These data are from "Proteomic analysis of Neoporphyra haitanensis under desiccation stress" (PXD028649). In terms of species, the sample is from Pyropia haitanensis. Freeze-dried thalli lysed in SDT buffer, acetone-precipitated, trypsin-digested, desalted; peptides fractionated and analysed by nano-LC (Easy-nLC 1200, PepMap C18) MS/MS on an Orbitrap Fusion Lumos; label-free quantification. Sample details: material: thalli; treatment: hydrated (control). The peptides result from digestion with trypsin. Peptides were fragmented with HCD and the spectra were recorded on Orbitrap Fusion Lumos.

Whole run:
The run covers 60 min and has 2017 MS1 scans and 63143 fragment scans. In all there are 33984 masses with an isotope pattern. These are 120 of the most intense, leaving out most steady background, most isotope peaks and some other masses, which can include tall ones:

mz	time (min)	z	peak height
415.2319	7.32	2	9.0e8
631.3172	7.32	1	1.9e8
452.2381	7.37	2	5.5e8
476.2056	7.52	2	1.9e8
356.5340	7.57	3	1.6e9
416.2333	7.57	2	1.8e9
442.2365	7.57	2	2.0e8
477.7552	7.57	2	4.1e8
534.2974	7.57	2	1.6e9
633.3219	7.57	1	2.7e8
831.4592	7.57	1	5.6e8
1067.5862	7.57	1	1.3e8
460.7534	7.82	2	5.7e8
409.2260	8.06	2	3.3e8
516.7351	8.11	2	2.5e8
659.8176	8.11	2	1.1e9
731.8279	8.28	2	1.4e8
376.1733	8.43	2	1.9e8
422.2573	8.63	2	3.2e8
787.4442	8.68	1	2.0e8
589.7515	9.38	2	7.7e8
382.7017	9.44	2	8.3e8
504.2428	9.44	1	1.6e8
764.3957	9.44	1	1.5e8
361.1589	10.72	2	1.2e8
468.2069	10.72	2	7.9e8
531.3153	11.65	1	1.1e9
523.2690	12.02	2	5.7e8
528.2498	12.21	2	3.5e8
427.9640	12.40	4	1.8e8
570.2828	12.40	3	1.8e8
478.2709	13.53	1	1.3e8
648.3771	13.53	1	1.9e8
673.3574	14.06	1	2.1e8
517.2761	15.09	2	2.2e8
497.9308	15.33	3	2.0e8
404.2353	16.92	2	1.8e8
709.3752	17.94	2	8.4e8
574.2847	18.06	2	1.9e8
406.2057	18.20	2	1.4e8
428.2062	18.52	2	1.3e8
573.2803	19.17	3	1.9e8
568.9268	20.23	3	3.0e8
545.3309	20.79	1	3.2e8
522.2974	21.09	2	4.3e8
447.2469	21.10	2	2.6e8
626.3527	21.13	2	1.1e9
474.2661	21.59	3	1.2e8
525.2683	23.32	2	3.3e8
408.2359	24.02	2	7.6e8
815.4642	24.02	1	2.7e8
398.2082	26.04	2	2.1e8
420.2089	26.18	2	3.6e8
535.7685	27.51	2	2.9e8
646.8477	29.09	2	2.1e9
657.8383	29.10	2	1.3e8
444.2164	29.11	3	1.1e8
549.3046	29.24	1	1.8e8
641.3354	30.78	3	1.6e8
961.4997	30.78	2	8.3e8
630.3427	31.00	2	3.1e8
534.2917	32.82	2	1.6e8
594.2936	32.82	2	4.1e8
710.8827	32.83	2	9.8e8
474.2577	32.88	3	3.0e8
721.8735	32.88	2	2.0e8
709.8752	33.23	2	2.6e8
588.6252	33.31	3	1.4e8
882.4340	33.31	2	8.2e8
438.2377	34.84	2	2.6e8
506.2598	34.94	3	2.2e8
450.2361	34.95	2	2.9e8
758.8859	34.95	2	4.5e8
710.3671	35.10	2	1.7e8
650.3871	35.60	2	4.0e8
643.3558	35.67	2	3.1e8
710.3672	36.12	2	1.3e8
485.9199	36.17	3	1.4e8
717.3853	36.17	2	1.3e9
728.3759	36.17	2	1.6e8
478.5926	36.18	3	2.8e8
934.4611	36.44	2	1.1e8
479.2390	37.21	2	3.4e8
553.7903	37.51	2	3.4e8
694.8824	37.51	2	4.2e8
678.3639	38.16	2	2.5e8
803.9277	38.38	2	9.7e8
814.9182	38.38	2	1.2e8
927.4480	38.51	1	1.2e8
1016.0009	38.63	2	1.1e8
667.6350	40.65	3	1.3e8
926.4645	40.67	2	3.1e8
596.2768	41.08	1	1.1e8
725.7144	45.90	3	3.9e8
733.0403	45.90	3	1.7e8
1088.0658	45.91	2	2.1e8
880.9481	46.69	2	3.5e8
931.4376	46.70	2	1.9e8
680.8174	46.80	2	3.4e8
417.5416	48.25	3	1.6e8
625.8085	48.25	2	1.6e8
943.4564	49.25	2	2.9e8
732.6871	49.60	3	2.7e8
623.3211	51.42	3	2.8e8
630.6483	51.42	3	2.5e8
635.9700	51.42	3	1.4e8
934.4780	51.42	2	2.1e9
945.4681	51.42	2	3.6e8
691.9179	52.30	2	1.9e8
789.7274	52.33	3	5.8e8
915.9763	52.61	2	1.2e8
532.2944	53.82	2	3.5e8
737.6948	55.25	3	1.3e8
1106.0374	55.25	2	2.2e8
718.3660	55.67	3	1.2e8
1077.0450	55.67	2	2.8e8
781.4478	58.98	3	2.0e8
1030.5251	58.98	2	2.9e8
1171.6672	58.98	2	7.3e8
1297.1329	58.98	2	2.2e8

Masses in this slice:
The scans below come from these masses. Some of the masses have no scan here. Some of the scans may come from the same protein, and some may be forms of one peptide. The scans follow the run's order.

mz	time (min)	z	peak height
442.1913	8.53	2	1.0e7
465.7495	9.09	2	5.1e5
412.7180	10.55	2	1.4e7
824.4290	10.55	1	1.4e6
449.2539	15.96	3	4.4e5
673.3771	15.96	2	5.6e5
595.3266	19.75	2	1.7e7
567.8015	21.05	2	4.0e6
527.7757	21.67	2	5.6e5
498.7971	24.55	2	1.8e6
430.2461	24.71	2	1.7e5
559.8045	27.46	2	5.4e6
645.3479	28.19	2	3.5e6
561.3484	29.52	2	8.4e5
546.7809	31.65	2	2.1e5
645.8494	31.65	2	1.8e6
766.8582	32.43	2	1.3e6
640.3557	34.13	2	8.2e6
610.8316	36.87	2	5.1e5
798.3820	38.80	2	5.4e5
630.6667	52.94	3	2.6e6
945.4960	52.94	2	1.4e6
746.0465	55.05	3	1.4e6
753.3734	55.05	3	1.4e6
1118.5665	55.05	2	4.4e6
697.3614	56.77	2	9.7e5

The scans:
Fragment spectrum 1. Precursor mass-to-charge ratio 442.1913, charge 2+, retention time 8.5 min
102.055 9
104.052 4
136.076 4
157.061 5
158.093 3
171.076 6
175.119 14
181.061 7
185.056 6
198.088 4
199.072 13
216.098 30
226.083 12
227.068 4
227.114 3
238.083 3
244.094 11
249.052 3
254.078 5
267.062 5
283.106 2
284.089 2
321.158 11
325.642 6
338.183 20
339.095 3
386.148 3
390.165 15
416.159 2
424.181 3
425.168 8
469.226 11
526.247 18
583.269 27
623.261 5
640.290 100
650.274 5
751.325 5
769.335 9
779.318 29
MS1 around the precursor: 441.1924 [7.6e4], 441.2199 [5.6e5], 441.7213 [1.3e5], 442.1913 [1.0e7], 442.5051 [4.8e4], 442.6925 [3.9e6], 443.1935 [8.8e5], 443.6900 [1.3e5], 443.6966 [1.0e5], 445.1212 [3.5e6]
Rank 1: NEGGGM(+15.99)FR [0.99]
Protein: Uncharacterized protein (I4F81_010315, A0ACC3CDF9, Pyropia yezoensis)
Labelled peaks: 175.119 [y1 +R] | 469.226 [y3 +M(+15.99)F] | 526.247 [y4 +G] | 583.269 [y5 +G] | 640.290 [y6 +G] | 769.335 [y7 +E] | 244.094 [b2 +NE] | 158.093 [y1-NH3] | 623.261 [y6-NH3] | 751.325 [y7-H2O] | 226.083 [b2-H2O] | 227.068 [b2-NH3] | 283.106 [b3-H2O] | 284.089 [b3-NH3] | 216.098 [a2] | 102.055 [imm. E] | 104.052 [imm. M]

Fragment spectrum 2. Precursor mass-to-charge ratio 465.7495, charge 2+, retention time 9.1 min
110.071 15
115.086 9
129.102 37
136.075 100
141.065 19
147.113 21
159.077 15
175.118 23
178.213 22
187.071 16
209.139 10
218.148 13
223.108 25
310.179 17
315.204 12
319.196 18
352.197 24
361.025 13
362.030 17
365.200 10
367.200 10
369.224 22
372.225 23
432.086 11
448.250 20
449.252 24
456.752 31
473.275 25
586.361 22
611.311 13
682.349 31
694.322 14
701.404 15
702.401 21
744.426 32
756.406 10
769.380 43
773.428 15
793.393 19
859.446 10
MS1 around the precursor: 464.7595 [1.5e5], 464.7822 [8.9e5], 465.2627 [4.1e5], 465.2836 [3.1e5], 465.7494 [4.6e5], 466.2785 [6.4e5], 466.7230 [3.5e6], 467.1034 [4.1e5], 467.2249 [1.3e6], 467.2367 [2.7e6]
Rank 1: ADGTLTGPAK [0.99]
Protein: Uncharacterized protein (I4F81_008848, A0ACC3C984, Pyropia yezoensis)
Labelled peaks: 147.113 [y1 +K] | 218.148 [y2 +A] | 315.204 [y3 +P] | 372.225 [y4 +G] | 473.275 [y5 +T] | 586.361 [y6 +L] | 744.426 [y8 +GT] | 859.446 [y9 +D] | 187.071 [b2 +AD] | 129.102 [y1-H2O] | 159.077 [a2] | 456.752 [p-H2O^2]

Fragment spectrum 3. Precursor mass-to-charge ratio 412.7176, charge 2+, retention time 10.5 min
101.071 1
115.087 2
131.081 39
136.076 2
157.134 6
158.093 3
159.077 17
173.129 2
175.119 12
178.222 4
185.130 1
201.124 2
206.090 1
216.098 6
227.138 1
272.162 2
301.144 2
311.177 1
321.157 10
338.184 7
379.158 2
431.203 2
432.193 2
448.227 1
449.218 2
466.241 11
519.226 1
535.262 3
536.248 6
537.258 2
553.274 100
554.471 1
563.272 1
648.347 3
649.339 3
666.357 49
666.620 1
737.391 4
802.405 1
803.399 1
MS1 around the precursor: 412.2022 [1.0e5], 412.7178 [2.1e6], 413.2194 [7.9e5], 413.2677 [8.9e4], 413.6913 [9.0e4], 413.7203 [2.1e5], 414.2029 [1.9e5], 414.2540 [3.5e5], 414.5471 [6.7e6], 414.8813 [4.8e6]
Rank 1: SAISQYR [0.99]
Protein: Uncharacterized protein (I4F81_010315, A0ACC3CDF9, Pyropia yezoensis)
Labelled peaks: 175.119 [y1 +R] | 338.184 [y2 +Y] | 466.241 [y3 +Q] | 553.274 [y4 +S] | 666.357 [y5 +I] | 737.391 [y6 +A] | 159.077 [b2 +SA] | 272.162 [b3 +I] | 158.093 [y1-NH3] | 321.157 [y2-NH3] | 449.218 [y3-NH3] | 535.262 [y4-H2O] | 536.248 [y4-NH3] | 648.347 [y5-H2O] | 131.081 [a2] | 157.134 [AI-CO internal] | 173.129 [IS-CO internal] | 185.130 [AI internal] | 201.124 [IS internal] | 216.098 [SQ internal] | 101.071 [imm. Q] | 136.076 [imm. Y]

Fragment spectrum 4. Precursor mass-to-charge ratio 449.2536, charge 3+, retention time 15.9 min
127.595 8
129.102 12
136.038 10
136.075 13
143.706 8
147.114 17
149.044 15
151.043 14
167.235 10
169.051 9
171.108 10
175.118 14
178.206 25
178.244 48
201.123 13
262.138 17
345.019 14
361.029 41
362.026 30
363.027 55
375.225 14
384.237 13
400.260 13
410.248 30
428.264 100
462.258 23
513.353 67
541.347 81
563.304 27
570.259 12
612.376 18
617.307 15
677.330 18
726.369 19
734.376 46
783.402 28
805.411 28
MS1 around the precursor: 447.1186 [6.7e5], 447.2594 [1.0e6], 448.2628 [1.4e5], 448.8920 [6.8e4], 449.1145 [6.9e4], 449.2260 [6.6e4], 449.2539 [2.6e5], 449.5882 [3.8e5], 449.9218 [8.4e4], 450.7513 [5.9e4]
Rank 1: RLGTIAGNTSLDK [0.99]
Protein: Uncharacterized protein (I4F81_010315, A0ACC3CDF9, Pyropia yezoensis)
Labelled peaks: 147.114 [y1 +K] | 262.138 [y2 +D] | 375.225 [y3 +L] | 462.258 [y4 +S] | 563.304 [y5 +T] | 734.376 [y7 +GN] | 805.411 [y8 +A] | 428.264 [b4] | 541.347 [b5 +I] | 612.376 [b6 +A] | 129.102 [y1-H2O] | 410.248 [b4-H2O] | 513.353 [a5] | 201.123 [SL internal]

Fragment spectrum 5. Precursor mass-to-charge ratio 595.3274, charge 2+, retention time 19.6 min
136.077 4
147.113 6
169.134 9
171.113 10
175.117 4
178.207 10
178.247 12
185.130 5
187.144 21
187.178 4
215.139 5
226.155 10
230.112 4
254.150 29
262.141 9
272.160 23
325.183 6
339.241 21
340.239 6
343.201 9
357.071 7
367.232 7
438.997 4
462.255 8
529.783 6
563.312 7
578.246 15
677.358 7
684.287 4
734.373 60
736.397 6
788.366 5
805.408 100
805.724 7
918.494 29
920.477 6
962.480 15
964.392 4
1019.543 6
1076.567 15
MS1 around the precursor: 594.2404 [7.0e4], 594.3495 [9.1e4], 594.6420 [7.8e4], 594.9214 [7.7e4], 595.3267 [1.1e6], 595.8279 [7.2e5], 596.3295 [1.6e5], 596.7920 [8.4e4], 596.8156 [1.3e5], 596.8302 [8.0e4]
Against scan 4, this peptide measures about 156.10 Da lighter. The peaks in common include scan 4's y1, y2, y4, y5, y7 and y8. Shifted by that mass: that scan's b4 to 272.160 (b3 here).
Rank 1: LGTIAGNTSLDK [0.99]
Protein: Uncharacterized protein (I4F81_010315, A0ACC3CDF9, Pyropia yezoensis)
Labelled peaks: 147.113 [y1 +K] | 262.141 [y2 +D] | 462.255 [y4 +SL] | 563.312 [y5 +T] | 677.358 [y6 +N] | 734.373 [y7 +G] | 805.408 [y8 +A] | 918.494 [y9 +I] | 1019.543 [y10 +T] | 1076.567 [y11 +G] | 171.113 [b2 +LG] | 272.160 [b3 +T] | 788.366 [y8-NH3] | 529.783 [y11-H2O^2] | 254.150 [b3-H2O] | 367.232 [b4-H2O] | 185.130 [IA internal] | 187.144 [TI-CO internal] | 215.139 [TI internal] | 343.201 [GTIA internal]

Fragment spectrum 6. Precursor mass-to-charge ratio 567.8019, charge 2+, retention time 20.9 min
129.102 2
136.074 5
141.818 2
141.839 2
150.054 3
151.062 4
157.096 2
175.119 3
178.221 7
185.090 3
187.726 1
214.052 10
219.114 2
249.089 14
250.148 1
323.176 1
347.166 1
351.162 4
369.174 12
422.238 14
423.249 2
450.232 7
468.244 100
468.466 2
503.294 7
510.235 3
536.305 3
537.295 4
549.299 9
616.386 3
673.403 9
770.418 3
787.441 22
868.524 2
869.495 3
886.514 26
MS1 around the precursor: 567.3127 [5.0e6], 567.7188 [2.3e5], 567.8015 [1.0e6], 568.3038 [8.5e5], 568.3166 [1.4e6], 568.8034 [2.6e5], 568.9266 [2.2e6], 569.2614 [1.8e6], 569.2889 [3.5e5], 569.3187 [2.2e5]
Rank 1: TM(+15.99)VNGITLNR [0.99]
Protein: Uncharacterized protein (I4F81_010315, A0ACC3CDF9, Pyropia yezoensis)
Labelled peaks: 175.119 [y1 +R] | 503.294 [y4 +TLN] | 616.386 [y5 +I] | 673.403 [y6 +G] | 787.441 [y7 +N] | 886.514 [y8 +V] | 249.089 [b2 +TM(+15.99)] | 770.418 [y7-NH3] | 869.495 [y8-NH3]

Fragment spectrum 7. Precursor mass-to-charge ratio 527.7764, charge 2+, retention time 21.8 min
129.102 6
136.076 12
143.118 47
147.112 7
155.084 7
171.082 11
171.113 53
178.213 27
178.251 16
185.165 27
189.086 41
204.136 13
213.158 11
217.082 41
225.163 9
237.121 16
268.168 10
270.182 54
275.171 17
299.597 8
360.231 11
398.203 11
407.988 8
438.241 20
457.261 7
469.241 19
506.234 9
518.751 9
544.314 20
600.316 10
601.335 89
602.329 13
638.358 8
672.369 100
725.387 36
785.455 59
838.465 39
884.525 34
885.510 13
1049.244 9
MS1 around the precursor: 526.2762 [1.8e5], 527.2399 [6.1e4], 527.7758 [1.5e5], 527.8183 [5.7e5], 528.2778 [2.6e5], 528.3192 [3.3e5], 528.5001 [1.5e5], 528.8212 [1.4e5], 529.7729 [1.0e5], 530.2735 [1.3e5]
Rank 1: SELSSIYQK [0.99]
Protein: Uncharacterized protein (I4F81_010315, A0ACC3CDF9, Pyropia yezoensis)
Labelled peaks: 147.112 [y1 +K] | 275.171 [y2 +Q] | 438.241 [y3 +Y] | 638.358 [y5 +SI] | 725.387 [y6 +S] | 838.465 [y7 +L] | 217.082 [b2 +SE] | 129.102 [y1-H2O] | 189.086 [a2] | 136.076 [imm. Y]

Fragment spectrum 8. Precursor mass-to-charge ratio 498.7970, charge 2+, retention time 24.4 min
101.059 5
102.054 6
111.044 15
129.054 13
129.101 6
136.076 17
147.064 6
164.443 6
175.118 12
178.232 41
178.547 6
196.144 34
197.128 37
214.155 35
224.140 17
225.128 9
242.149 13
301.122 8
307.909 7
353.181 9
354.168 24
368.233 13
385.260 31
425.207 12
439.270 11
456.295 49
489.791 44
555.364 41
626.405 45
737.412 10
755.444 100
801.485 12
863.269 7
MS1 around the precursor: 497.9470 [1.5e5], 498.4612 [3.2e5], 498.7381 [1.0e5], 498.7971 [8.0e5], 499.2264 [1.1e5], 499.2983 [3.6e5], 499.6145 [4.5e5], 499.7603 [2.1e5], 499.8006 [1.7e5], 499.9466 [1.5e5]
Rank 1: QIEAVAPLR [0.99]
Protein: Uncharacterized protein (I4F81_002949, A0ACC3BRK1, Pyropia yezoensis)
Labelled peaks: 175.118 [y1 +R] | 385.260 [y3 +PL] | 456.295 [y4 +A] | 555.364 [y5 +V] | 626.405 [y6 +A] | 755.444 [y7 +E] | 242.149 [b2 +QI] | 368.233 [y3-NH3] | 439.270 [y4-NH3] | 224.140 [b2-H2O] | 225.128 [b2-NH3] | 353.181 [b3-H2O] | 354.168 [b3-NH3] | 425.207 [b4-NH3] | 214.155 [a2] | 489.791 [p-H2O^2] | 102.054 [imm. E]

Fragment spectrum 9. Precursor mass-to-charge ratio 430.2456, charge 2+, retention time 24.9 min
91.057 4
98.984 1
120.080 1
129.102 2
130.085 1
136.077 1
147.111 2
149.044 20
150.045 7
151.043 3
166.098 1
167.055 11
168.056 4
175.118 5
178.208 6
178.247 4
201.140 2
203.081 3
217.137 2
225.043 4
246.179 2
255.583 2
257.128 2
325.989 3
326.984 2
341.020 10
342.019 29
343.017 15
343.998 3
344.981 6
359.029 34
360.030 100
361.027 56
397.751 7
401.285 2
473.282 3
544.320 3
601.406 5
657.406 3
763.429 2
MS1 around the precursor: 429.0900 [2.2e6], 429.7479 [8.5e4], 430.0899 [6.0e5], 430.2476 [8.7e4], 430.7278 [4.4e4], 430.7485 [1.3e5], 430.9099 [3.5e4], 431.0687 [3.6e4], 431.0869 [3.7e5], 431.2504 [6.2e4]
Rank 1: AMLAAGLGR [0.60]
Protein: Uncharacterized protein (I4F81_008848, A0ACC3C984, Pyropia yezoensis), if the peptide is right
Labelled peaks: 175.118 [y1 +R] | 473.282 [y5] | 544.320 [y6 +A] | 657.406 [y7 +L] | 203.081 [b2 +AM]

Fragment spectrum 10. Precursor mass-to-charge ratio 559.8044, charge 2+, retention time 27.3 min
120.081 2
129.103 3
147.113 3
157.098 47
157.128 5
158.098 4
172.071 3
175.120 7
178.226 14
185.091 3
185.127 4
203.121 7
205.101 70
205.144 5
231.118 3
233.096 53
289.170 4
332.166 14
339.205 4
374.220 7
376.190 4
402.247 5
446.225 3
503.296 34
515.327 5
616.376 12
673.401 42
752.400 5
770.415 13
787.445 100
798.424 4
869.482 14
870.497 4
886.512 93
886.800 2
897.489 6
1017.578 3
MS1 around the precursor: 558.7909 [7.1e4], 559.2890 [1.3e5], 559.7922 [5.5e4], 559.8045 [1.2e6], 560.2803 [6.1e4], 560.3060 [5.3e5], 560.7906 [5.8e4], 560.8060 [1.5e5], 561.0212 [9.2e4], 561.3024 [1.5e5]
Compared with scan 6, this peptide measures about 16.00 Da lighter. Recurring here: that scan's y1, y4, y5, y6, y7 and y8. Moved by the same mass: scan 6's b2 to 233.096.
Rank 1: TMVNGITLNR [0.99]
Protein: Uncharacterized protein (I4F81_010315, A0ACC3CDF9, Pyropia yezoensis)
Labelled peaks: 175.120 [y1 +R] | 402.247 [y3 +LN] | 503.296 [y4 +T] | 616.376 [y5 +I] | 673.401 [y6 +G] | 787.445 [y7 +N] | 886.512 [y8 +V] | 233.096 [b2 +TM] | 332.166 [b3 +V] | 770.415 [y7-NH3] | 869.482 [y8-NH3] | 205.101 [a2] | 172.071 [NG internal] | 203.121 [MV-CO internal] | 231.118 [MV internal]

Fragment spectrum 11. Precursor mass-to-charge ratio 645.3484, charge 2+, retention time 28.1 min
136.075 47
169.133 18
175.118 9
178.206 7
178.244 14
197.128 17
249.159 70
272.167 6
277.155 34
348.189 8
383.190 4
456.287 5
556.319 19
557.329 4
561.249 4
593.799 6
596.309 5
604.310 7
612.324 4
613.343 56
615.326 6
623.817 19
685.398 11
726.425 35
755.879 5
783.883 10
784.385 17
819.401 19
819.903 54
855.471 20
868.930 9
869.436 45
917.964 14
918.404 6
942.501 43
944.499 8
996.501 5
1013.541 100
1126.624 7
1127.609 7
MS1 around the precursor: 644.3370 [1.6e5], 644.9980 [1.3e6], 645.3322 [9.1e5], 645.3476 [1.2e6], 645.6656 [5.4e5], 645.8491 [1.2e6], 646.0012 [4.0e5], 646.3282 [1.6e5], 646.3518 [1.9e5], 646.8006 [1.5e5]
Rank 1: YLASELGPQGVR [0.99]
Protein: Uncharacterized protein (I4F81_002949, A0ACC3BRK1, Pyropia yezoensis)
Labelled peaks: 175.118 [y1 +R] | 556.319 [y5] | 613.343 [y6 +G] | 726.425 [y7 +L] | 855.471 [y8 +E] | 942.501 [y9 +S] | 1013.541 [y10 +A] | 1126.624 [y11 +L] | 277.155 [b2 +YL] | 348.189 [b3 +A] | 596.309 [y6-NH3] | 996.501 [y10-NH3] | 249.159 [a2] | 136.075 [imm. Y]

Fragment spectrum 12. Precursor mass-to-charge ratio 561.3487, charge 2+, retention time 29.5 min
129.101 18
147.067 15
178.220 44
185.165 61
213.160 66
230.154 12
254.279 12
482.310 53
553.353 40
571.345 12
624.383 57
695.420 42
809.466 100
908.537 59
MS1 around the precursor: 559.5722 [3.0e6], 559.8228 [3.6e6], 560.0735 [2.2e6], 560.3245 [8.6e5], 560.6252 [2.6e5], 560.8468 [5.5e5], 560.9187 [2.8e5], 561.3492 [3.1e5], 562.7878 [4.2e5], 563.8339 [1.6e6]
Rank 1: VLVNAAAPLPR at M+1 [0.99]
Protein: Uncharacterized protein (I4F81_008848, A0ACC3C984, Pyropia yezoensis)
Labelled peaks: 482.310 [y4] | 553.353 [y5 +A] | 624.383 [y6 +A] | 695.420 [y7 +A] | 809.466 [y8 +N] | 908.537 [y9 +V] | 213.160 [b2 +VL] | 185.165 [a2]

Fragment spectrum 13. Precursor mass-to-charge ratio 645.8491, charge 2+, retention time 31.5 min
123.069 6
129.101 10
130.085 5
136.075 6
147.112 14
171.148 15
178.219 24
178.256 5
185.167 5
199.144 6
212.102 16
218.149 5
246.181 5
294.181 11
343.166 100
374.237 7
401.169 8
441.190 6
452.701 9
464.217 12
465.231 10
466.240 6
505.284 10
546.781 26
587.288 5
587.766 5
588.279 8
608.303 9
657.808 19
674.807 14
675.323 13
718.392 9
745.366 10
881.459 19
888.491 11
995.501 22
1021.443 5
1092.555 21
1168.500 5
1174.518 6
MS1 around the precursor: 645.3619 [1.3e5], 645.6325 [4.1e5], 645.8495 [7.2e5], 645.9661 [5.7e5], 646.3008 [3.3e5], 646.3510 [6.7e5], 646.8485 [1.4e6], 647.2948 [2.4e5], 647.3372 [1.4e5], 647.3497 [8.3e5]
Rank 1: VVPNYNVMGVAK [0.99]
Protein: Uncharacterized protein (I4F81_002949, A0ACC3BRK1, Pyropia yezoensis)
Labelled peaks: 147.112 [y1 +K] | 218.149 [y2 +A] | 374.237 [y4 +GV] | 505.284 [y5 +M] | 718.392 [y7 +NV] | 881.459 [y8 +Y] | 995.501 [y9 +N] | 1092.555 [y10 +P] | 546.781 [y10^2] | 199.144 [b2 +VV] | 129.101 [y1-H2O] | 130.085 [y1-NH3] | 171.148 [a2] | 588.279 [PNYNV internal] | 136.075 [imm. Y]

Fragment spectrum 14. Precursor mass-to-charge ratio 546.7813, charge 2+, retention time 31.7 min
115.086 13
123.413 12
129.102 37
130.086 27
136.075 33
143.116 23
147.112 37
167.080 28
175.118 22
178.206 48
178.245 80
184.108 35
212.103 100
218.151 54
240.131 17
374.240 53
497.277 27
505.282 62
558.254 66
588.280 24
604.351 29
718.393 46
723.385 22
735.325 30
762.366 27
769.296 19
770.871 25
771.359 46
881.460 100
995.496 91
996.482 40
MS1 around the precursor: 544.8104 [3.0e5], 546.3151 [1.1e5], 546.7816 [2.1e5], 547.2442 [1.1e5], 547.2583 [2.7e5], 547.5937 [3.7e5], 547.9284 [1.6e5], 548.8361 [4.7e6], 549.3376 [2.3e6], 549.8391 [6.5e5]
Relative to scan 13, this peptide measures about 198.14 Da lighter. The two peak together, so the shorter may have broken off the longer in the ion source. Recurring here: scan 13's y1, y2, y4, y5, y7, y8 and y9.
Rank 1: PNYNVMGVAK [0.99]
Protein: Uncharacterized protein (I4F81_002949, A0ACC3BRK1, Pyropia yezoensis)
Labelled peaks: 147.112 [y1 +K] | 218.151 [y2 +A] | 374.240 [y4 +GV] | 505.282 [y5 +M] | 604.351 [y6 +V] | 718.393 [y7 +N] | 881.460 [y8 +Y] | 995.496 [y9 +N] | 212.103 [b2 +PN] | 588.280 [b5 +YNV] | 129.102 [y1-H2O] | 130.086 [y1-NH3] | 184.108 [a2] | 136.075 [imm. Y]

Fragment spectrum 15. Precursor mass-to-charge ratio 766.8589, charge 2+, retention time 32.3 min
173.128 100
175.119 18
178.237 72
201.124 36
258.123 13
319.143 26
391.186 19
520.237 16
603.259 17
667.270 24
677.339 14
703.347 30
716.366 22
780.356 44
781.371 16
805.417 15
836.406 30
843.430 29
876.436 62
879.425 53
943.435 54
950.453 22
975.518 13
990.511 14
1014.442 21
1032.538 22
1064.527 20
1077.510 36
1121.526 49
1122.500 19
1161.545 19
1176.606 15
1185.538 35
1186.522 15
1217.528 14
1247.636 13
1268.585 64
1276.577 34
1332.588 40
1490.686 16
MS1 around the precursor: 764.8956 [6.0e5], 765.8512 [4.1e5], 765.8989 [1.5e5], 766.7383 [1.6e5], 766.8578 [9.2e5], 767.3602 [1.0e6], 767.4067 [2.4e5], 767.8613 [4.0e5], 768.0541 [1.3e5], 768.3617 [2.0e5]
Rank 1: TVFGNAYIM(+15.99)ESER [0.99]
Protein: Uncharacterized protein (I4F81_010315, A0ACC3CDF9, Pyropia yezoensis)
Labelled peaks: 175.119 [y1 +R] | 520.237 [y4 +ESE] | 667.270 [y5 +M(+15.99)] | 780.356 [y6 +I] | 943.435 [y7 +Y] | 1014.442 [y8 +A] | 1185.538 [y10 +GN] | 1332.588 [y11 +F] | 201.124 [b2 +TV] | 879.425 [y7-CH4SO] | 950.453 [y8-CH4SO] | 1121.526 [y10-CH4SO] | 1268.585 [y11-CH4SO] | 173.128 [a2]

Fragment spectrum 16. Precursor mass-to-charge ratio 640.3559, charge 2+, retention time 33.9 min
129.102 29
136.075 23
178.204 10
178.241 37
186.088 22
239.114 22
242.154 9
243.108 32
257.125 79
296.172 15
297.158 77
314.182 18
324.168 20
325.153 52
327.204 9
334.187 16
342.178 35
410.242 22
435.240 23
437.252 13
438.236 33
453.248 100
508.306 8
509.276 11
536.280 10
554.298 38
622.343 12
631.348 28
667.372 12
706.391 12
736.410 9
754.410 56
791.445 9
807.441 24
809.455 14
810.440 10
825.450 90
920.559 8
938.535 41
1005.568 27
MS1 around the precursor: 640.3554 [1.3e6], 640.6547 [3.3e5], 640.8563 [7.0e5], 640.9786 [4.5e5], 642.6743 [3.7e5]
Rank 1: QGGVIASITPVHT [0.99]
Protein: Uncharacterized protein (I4F81_010315, A0ACC3CDF9, Pyropia yezoensis)
Labelled peaks: 257.125 [y2 +HT] | 453.248 [y4 +PV] | 554.298 [y5 +T] | 667.372 [y6 +I] | 334.187 [y6^2] | 754.410 [y7 +S] | 825.450 [y8 +A] | 938.535 [y9 +I] | 186.088 [b2 +QG] | 243.108 [b3 +G] | 342.178 [b4 +V] | 239.114 [y2-H2O] | 435.240 [y4-H2O] | 536.280 [y5-H2O] | 736.410 [y7-H2O] | 807.441 [y8-H2O] | 324.168 [b4-H2O] | 325.153 [b4-NH3] | 437.252 [b5-H2O] | 438.236 [b5-NH3] | 509.276 [b6-NH3] | 809.455 [b9-H2O] | 810.440 [b9-NH3] | 1005.568 [b11-H2O] | 314.182 [a4] | 631.348 [p-H2O^2] | 327.204 [GGVI internal]

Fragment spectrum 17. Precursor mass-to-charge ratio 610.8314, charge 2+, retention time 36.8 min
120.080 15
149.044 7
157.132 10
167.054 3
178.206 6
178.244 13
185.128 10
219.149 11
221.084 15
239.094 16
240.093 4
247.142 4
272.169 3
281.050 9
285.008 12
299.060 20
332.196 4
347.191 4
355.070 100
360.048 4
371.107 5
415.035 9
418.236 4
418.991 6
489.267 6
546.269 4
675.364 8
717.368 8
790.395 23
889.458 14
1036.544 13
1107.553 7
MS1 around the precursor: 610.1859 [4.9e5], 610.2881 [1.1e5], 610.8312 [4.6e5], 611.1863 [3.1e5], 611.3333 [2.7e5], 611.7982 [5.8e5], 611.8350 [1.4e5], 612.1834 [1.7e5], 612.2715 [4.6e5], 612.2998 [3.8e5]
Rank 1: LAFVDSVAAAEK [0.99]
Protein: Uncharacterized protein (I4F81_008848, A0ACC3C984, Pyropia yezoensis)
Labelled peaks: 347.191 [y3 +AEK] | 418.236 [y4 +A] | 489.267 [y5 +A] | 675.364 [y7 +SV] | 790.395 [y8 +D] | 889.458 [y9 +V] | 1036.544 [y10 +F] | 1107.553 [y11 +A] | 185.128 [b2 +LA] | 332.196 [b3 +F] | 157.132 [a2] | 120.080 [imm. F]

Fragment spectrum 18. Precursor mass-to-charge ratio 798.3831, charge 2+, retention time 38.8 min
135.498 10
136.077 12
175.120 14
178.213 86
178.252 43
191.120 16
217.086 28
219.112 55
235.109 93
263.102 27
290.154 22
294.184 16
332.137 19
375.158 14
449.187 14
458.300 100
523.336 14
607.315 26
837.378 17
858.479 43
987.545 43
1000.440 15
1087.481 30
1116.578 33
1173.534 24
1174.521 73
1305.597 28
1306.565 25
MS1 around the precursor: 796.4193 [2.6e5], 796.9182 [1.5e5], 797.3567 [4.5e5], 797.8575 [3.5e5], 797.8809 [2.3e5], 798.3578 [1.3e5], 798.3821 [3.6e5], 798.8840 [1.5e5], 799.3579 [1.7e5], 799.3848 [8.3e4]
Rank 1: DFSEEEGELTPTLK at M+1 [0.90]
Protein: Uncharacterized protein (I4F81_008848, A0ACC3C984, Pyropia yezoensis)
Labelled peaks: 458.300 [y4] | 858.479 [y8] | 987.545 [y9 +E] | 1116.578 [y10 +E] | 263.102 [b2 +DF] | 235.109 [a2]

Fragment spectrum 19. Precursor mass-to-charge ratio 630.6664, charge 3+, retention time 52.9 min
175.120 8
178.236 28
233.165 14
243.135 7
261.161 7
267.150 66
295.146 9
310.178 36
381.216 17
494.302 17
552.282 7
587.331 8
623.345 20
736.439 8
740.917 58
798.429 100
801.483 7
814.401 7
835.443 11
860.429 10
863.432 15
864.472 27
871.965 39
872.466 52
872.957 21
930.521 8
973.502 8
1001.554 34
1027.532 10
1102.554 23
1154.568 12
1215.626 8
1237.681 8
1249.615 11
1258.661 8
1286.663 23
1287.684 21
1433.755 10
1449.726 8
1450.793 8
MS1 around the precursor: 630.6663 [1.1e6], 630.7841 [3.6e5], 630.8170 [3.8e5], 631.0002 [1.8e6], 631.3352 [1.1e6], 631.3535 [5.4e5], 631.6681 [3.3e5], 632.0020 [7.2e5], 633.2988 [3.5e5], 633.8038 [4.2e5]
Rank 1: FFDSRPLYGAIELAYK [0.99]
Protein: Uncharacterized protein (I4F81_010315, A0ACC3CDF9, Pyropia yezoensis)
Labelled peaks: 310.178 [y2 +YK] | 381.216 [y3 +A] | 494.302 [y4 +L] | 623.345 [y5 +E] | 1237.681 [y11] | 740.917 [y13^2 +SR] | 798.429 [y14^2 +D] | 871.965 [y15^2 +F] | 295.146 [b2 +FF] | 1154.568 [b10] | 267.150 [a2] | 243.135 [IE internal] | 872.466 [y15^2 isotope]

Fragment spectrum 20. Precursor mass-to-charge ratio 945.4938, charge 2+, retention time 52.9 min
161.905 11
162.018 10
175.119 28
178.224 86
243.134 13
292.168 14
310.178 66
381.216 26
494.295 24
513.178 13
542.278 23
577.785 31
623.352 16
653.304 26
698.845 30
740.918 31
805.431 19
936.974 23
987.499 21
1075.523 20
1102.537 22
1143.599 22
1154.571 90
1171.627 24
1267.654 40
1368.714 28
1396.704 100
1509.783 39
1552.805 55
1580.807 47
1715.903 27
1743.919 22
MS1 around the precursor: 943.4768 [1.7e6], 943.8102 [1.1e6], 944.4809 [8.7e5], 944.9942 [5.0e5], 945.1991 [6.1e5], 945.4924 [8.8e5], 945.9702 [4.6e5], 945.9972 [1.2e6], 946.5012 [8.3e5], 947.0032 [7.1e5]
Same neutral mass as scan 19, at another charge and at about the same time. The peaks in common include scan 19's b10, y2, y3, y4, y5 and y13^2.
Rank 1: FFDSRPLYGAIELAYK [0.90]
Protein: Uncharacterized protein (I4F81_010315, A0ACC3CDF9, Pyropia yezoensis)
Labelled peaks: 310.178 [y2 +YK] | 381.216 [y3 +A] | 494.295 [y4 +L] | 623.352 [y5 +E] | 740.918 [y13^2] | 653.304 [b5] | 542.278 [b9^2] | 1154.571 [b10 +A] | 577.785 [b10^2] | 1267.654 [b11 +I] | 1396.704 [b12 +E] | 698.845 [b12^2] | 1509.783 [b13 +L] | 1580.807 [b14 +A] | 1743.919 [b15 +Y] | 292.168 [y2-H2O] | 936.974 [p-NH3^2] | 243.134 [IE internal]

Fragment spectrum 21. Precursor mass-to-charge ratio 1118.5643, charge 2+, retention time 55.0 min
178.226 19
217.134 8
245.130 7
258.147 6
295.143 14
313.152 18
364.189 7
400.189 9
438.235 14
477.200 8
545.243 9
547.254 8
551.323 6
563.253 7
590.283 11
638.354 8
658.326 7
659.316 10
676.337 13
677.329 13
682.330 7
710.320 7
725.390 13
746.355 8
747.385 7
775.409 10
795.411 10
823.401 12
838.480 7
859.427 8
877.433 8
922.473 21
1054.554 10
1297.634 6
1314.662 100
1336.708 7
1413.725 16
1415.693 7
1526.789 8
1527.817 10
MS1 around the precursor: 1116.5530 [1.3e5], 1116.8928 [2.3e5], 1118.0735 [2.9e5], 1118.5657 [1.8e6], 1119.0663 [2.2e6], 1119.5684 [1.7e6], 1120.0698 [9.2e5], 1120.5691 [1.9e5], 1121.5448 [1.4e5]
Against scan 7, the neutral mass is about 1181.58 Da heavier. Shared peaks include scan 7's y3, y5, y6 and y7.
Rank 1: FPSQSYLVPYSELSSIYQK [0.99]
Protein: Uncharacterized protein (I4F81_010315, A0ACC3CDF9, Pyropia yezoensis)
Labelled peaks: 438.235 [y3 +YQK] | 551.323 [y4 +I] | 638.354 [y5 +S] | 725.390 [y6 +S] | 838.480 [y7 +L] | 1054.554 [y9 +SE] | 1314.662 [y11 +PY] | 1413.725 [y12 +V] | 245.130 [b2 +FP] | 547.254 [b5 +SQS] | 710.320 [b6 +Y] | 823.401 [b7 +L] | 922.473 [b8 +V] | 258.147 [y2-NH3] | 1297.634 [y11-NH3] | 217.134 [a2] | 795.411 [a7] | 295.143 [PSQ-H2O internal] | 313.152 [PSQ internal] | 364.189 [SYL internal] | 477.200 [PYSE internal] | 563.253 [PSQSY internal] | 590.283 [PYSEL internal] | 676.337 [PSQSYL internal]

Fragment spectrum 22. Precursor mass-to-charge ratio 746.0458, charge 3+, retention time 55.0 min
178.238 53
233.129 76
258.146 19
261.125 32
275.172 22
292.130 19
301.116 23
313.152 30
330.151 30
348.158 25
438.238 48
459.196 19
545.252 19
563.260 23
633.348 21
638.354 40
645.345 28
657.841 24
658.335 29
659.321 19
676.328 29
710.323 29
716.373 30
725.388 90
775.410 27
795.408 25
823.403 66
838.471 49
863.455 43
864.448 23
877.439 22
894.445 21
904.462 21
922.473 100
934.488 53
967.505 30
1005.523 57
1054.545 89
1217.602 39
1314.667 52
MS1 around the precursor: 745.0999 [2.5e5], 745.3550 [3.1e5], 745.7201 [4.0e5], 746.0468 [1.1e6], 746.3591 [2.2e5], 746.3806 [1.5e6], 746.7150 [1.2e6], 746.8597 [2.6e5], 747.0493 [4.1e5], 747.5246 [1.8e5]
Same neutral mass as scan 21, at another charge and at about the same time. Recurring here: scan 21's b7, b8, y3, y5, y6, y7, y9 and y11.
Rank 1: FPSQSYLVPYSELSSIYQK [0.99]
Protein: Uncharacterized protein (I4F81_010315, A0ACC3CDF9, Pyropia yezoensis)
Labelled peaks: 275.172 [y2 +QK] | 438.238 [y3 +Y] | 638.354 [y5 +SI] | 725.388 [y6 +S] | 838.471 [y7 +L] | 967.505 [y8 +E] | 1054.545 [y9 +S] | 1217.602 [y10 +Y] | 1314.667 [y11 +P] | 657.841 [y11^2] | 710.323 [b6] | 823.403 [b7 +L] | 922.473 [b8 +V] | 258.146 [y2-NH3] | 904.462 [b8-H2O] | 795.408 [a7] | 233.129 [PY-CO internal] | 261.125 [PY internal] | 292.130 [YQ internal] | 313.152 [PSQ internal] | 348.158 [PYS internal]

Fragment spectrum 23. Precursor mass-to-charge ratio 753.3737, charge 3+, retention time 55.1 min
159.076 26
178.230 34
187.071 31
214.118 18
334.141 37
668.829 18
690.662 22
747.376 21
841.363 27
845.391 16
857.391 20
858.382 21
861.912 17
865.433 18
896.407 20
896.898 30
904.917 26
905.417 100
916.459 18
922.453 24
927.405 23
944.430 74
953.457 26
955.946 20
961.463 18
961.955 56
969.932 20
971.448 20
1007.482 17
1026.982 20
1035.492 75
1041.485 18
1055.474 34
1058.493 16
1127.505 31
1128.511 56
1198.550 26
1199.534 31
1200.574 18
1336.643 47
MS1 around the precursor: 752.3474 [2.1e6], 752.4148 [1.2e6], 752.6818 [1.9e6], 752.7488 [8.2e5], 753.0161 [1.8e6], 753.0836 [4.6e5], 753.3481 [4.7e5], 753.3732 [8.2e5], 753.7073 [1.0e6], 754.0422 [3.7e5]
Rank 1: no reliable match

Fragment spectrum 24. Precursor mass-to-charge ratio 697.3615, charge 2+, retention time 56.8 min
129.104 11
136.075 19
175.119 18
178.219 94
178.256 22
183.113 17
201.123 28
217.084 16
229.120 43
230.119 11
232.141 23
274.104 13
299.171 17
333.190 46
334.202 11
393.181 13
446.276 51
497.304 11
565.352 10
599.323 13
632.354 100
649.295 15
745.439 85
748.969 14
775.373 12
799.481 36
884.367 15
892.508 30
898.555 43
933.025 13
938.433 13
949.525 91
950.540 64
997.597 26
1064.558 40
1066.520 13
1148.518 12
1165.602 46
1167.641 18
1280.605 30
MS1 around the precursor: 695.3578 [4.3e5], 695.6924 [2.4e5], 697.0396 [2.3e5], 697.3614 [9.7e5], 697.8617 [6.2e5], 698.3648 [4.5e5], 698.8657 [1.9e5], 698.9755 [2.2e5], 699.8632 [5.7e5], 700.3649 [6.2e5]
Rank 1: LDTDGFLWITGR [0.99]
Protein: Uncharacterized protein (I4F81_008848, A0ACC3C984, Pyropia yezoensis)
Labelled peaks: 175.119 [y1 +R] | 232.141 [y2 +G] | 333.190 [y3 +T] | 446.276 [y4 +I] | 632.354 [y5 +W] | 745.439 [y6 +L] | 892.508 [y7 +F] | 949.525 [y8 +G] | 1064.558 [y9 +D] | 1165.602 [y10 +T] | 229.120 [b2 +LD] | 649.295 [b6] | 201.123 [a2] | 217.084 [DT internal] | 274.104 [TDG internal]

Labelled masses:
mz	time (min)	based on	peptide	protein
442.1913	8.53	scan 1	NEGGGM(+15.99)FR	Uncharacterized protein (A0ACC3CDF9)
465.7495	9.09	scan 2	ADGTLTGPAK	Uncharacterized protein (A0ACC3C984)
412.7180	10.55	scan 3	SAISQYR	Uncharacterized protein (A0ACC3CDF9)
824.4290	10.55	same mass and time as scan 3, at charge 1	SAISQYR	Uncharacterized protein (A0ACC3CDF9)
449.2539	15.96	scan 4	RLGTIAGNTSLDK	Uncharacterized protein (A0ACC3CDF9)
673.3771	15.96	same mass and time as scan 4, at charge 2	RLGTIAGNTSLDK	Uncharacterized protein (A0ACC3CDF9)
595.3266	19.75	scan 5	LGTIAGNTSLDK	Uncharacterized protein (A0ACC3CDF9)
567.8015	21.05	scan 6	TM(+15.99)VNGITLNR	Uncharacterized protein (A0ACC3CDF9)
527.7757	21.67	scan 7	SELSSIYQK	Uncharacterized protein (A0ACC3CDF9)
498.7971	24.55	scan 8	QIEAVAPLR	Uncharacterized protein (A0ACC3BRK1)
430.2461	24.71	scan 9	AMLAAGLGR (uncertain)	Uncharacterized protein (A0ACC3C984), if the peptide is right
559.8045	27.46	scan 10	TMVNGITLNR	Uncharacterized protein (A0ACC3CDF9)
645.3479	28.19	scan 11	YLASELGPQGVR	Uncharacterized protein (A0ACC3BRK1)
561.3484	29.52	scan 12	VLVNAAAPLPR at M+1	Uncharacterized protein (A0ACC3C984)
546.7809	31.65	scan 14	PNYNVMGVAK	Uncharacterized protein (A0ACC3BRK1)
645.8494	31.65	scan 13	VVPNYNVMGVAK	Uncharacterized protein (A0ACC3BRK1)
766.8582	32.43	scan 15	TVFGNAYIM(+15.99)ESER	Uncharacterized protein (A0ACC3CDF9)
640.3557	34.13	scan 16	QGGVIASITPVHT	Uncharacterized protein (A0ACC3CDF9)
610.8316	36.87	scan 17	LAFVDSVAAAEK	Uncharacterized protein (A0ACC3C984)
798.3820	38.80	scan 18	DFSEEEGELTPTLK at M+1	Uncharacterized protein (A0ACC3C984)
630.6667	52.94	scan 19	FFDSRPLYGAIELAYK	Uncharacterized protein (A0ACC3CDF9)
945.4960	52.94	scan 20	FFDSRPLYGAIELAYK	Uncharacterized protein (A0ACC3CDF9)
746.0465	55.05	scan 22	FPSQSYLVPYSELSSIYQK	Uncharacterized protein (A0ACC3CDF9)
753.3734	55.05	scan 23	no label	-
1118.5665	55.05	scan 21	FPSQSYLVPYSELSSIYQK	Uncharacterized protein (A0ACC3CDF9)
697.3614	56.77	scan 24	LDTDGFLWITGR	Uncharacterized protein (A0ACC3C984)

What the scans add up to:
- Scans 1, 3, 4, 5, 6, 7, 10, 15, 16, 19, 20, 21 and 22: 10 peptides of Uncharacterized protein (I4F81_010315, A0ACC3CDF9, Pyropia yezoensis). These scans cover residues 41-53, 89-101, 135-150, 234-243, 291-298, 330-355 and 359-371 of its 371 residues.
- Scans 2, 12, 17, 18 and 24: 5 peptides of Uncharacterized protein (I4F81_008848, A0ACC3C984, Pyropia yezoensis). These scans cover residues 137-148, 396-406, 516-527, 579-588 and 639-652 of its 671 residues. Scan 9 may belong here too.
- Scans 8, 11, 13 and 14: 4 peptides of Uncharacterized protein (I4F81_002949, A0ACC3BRK1, Pyropia yezoensis). These scans cover residues 224-235, 244-255 and 281-289 of its 333 residues.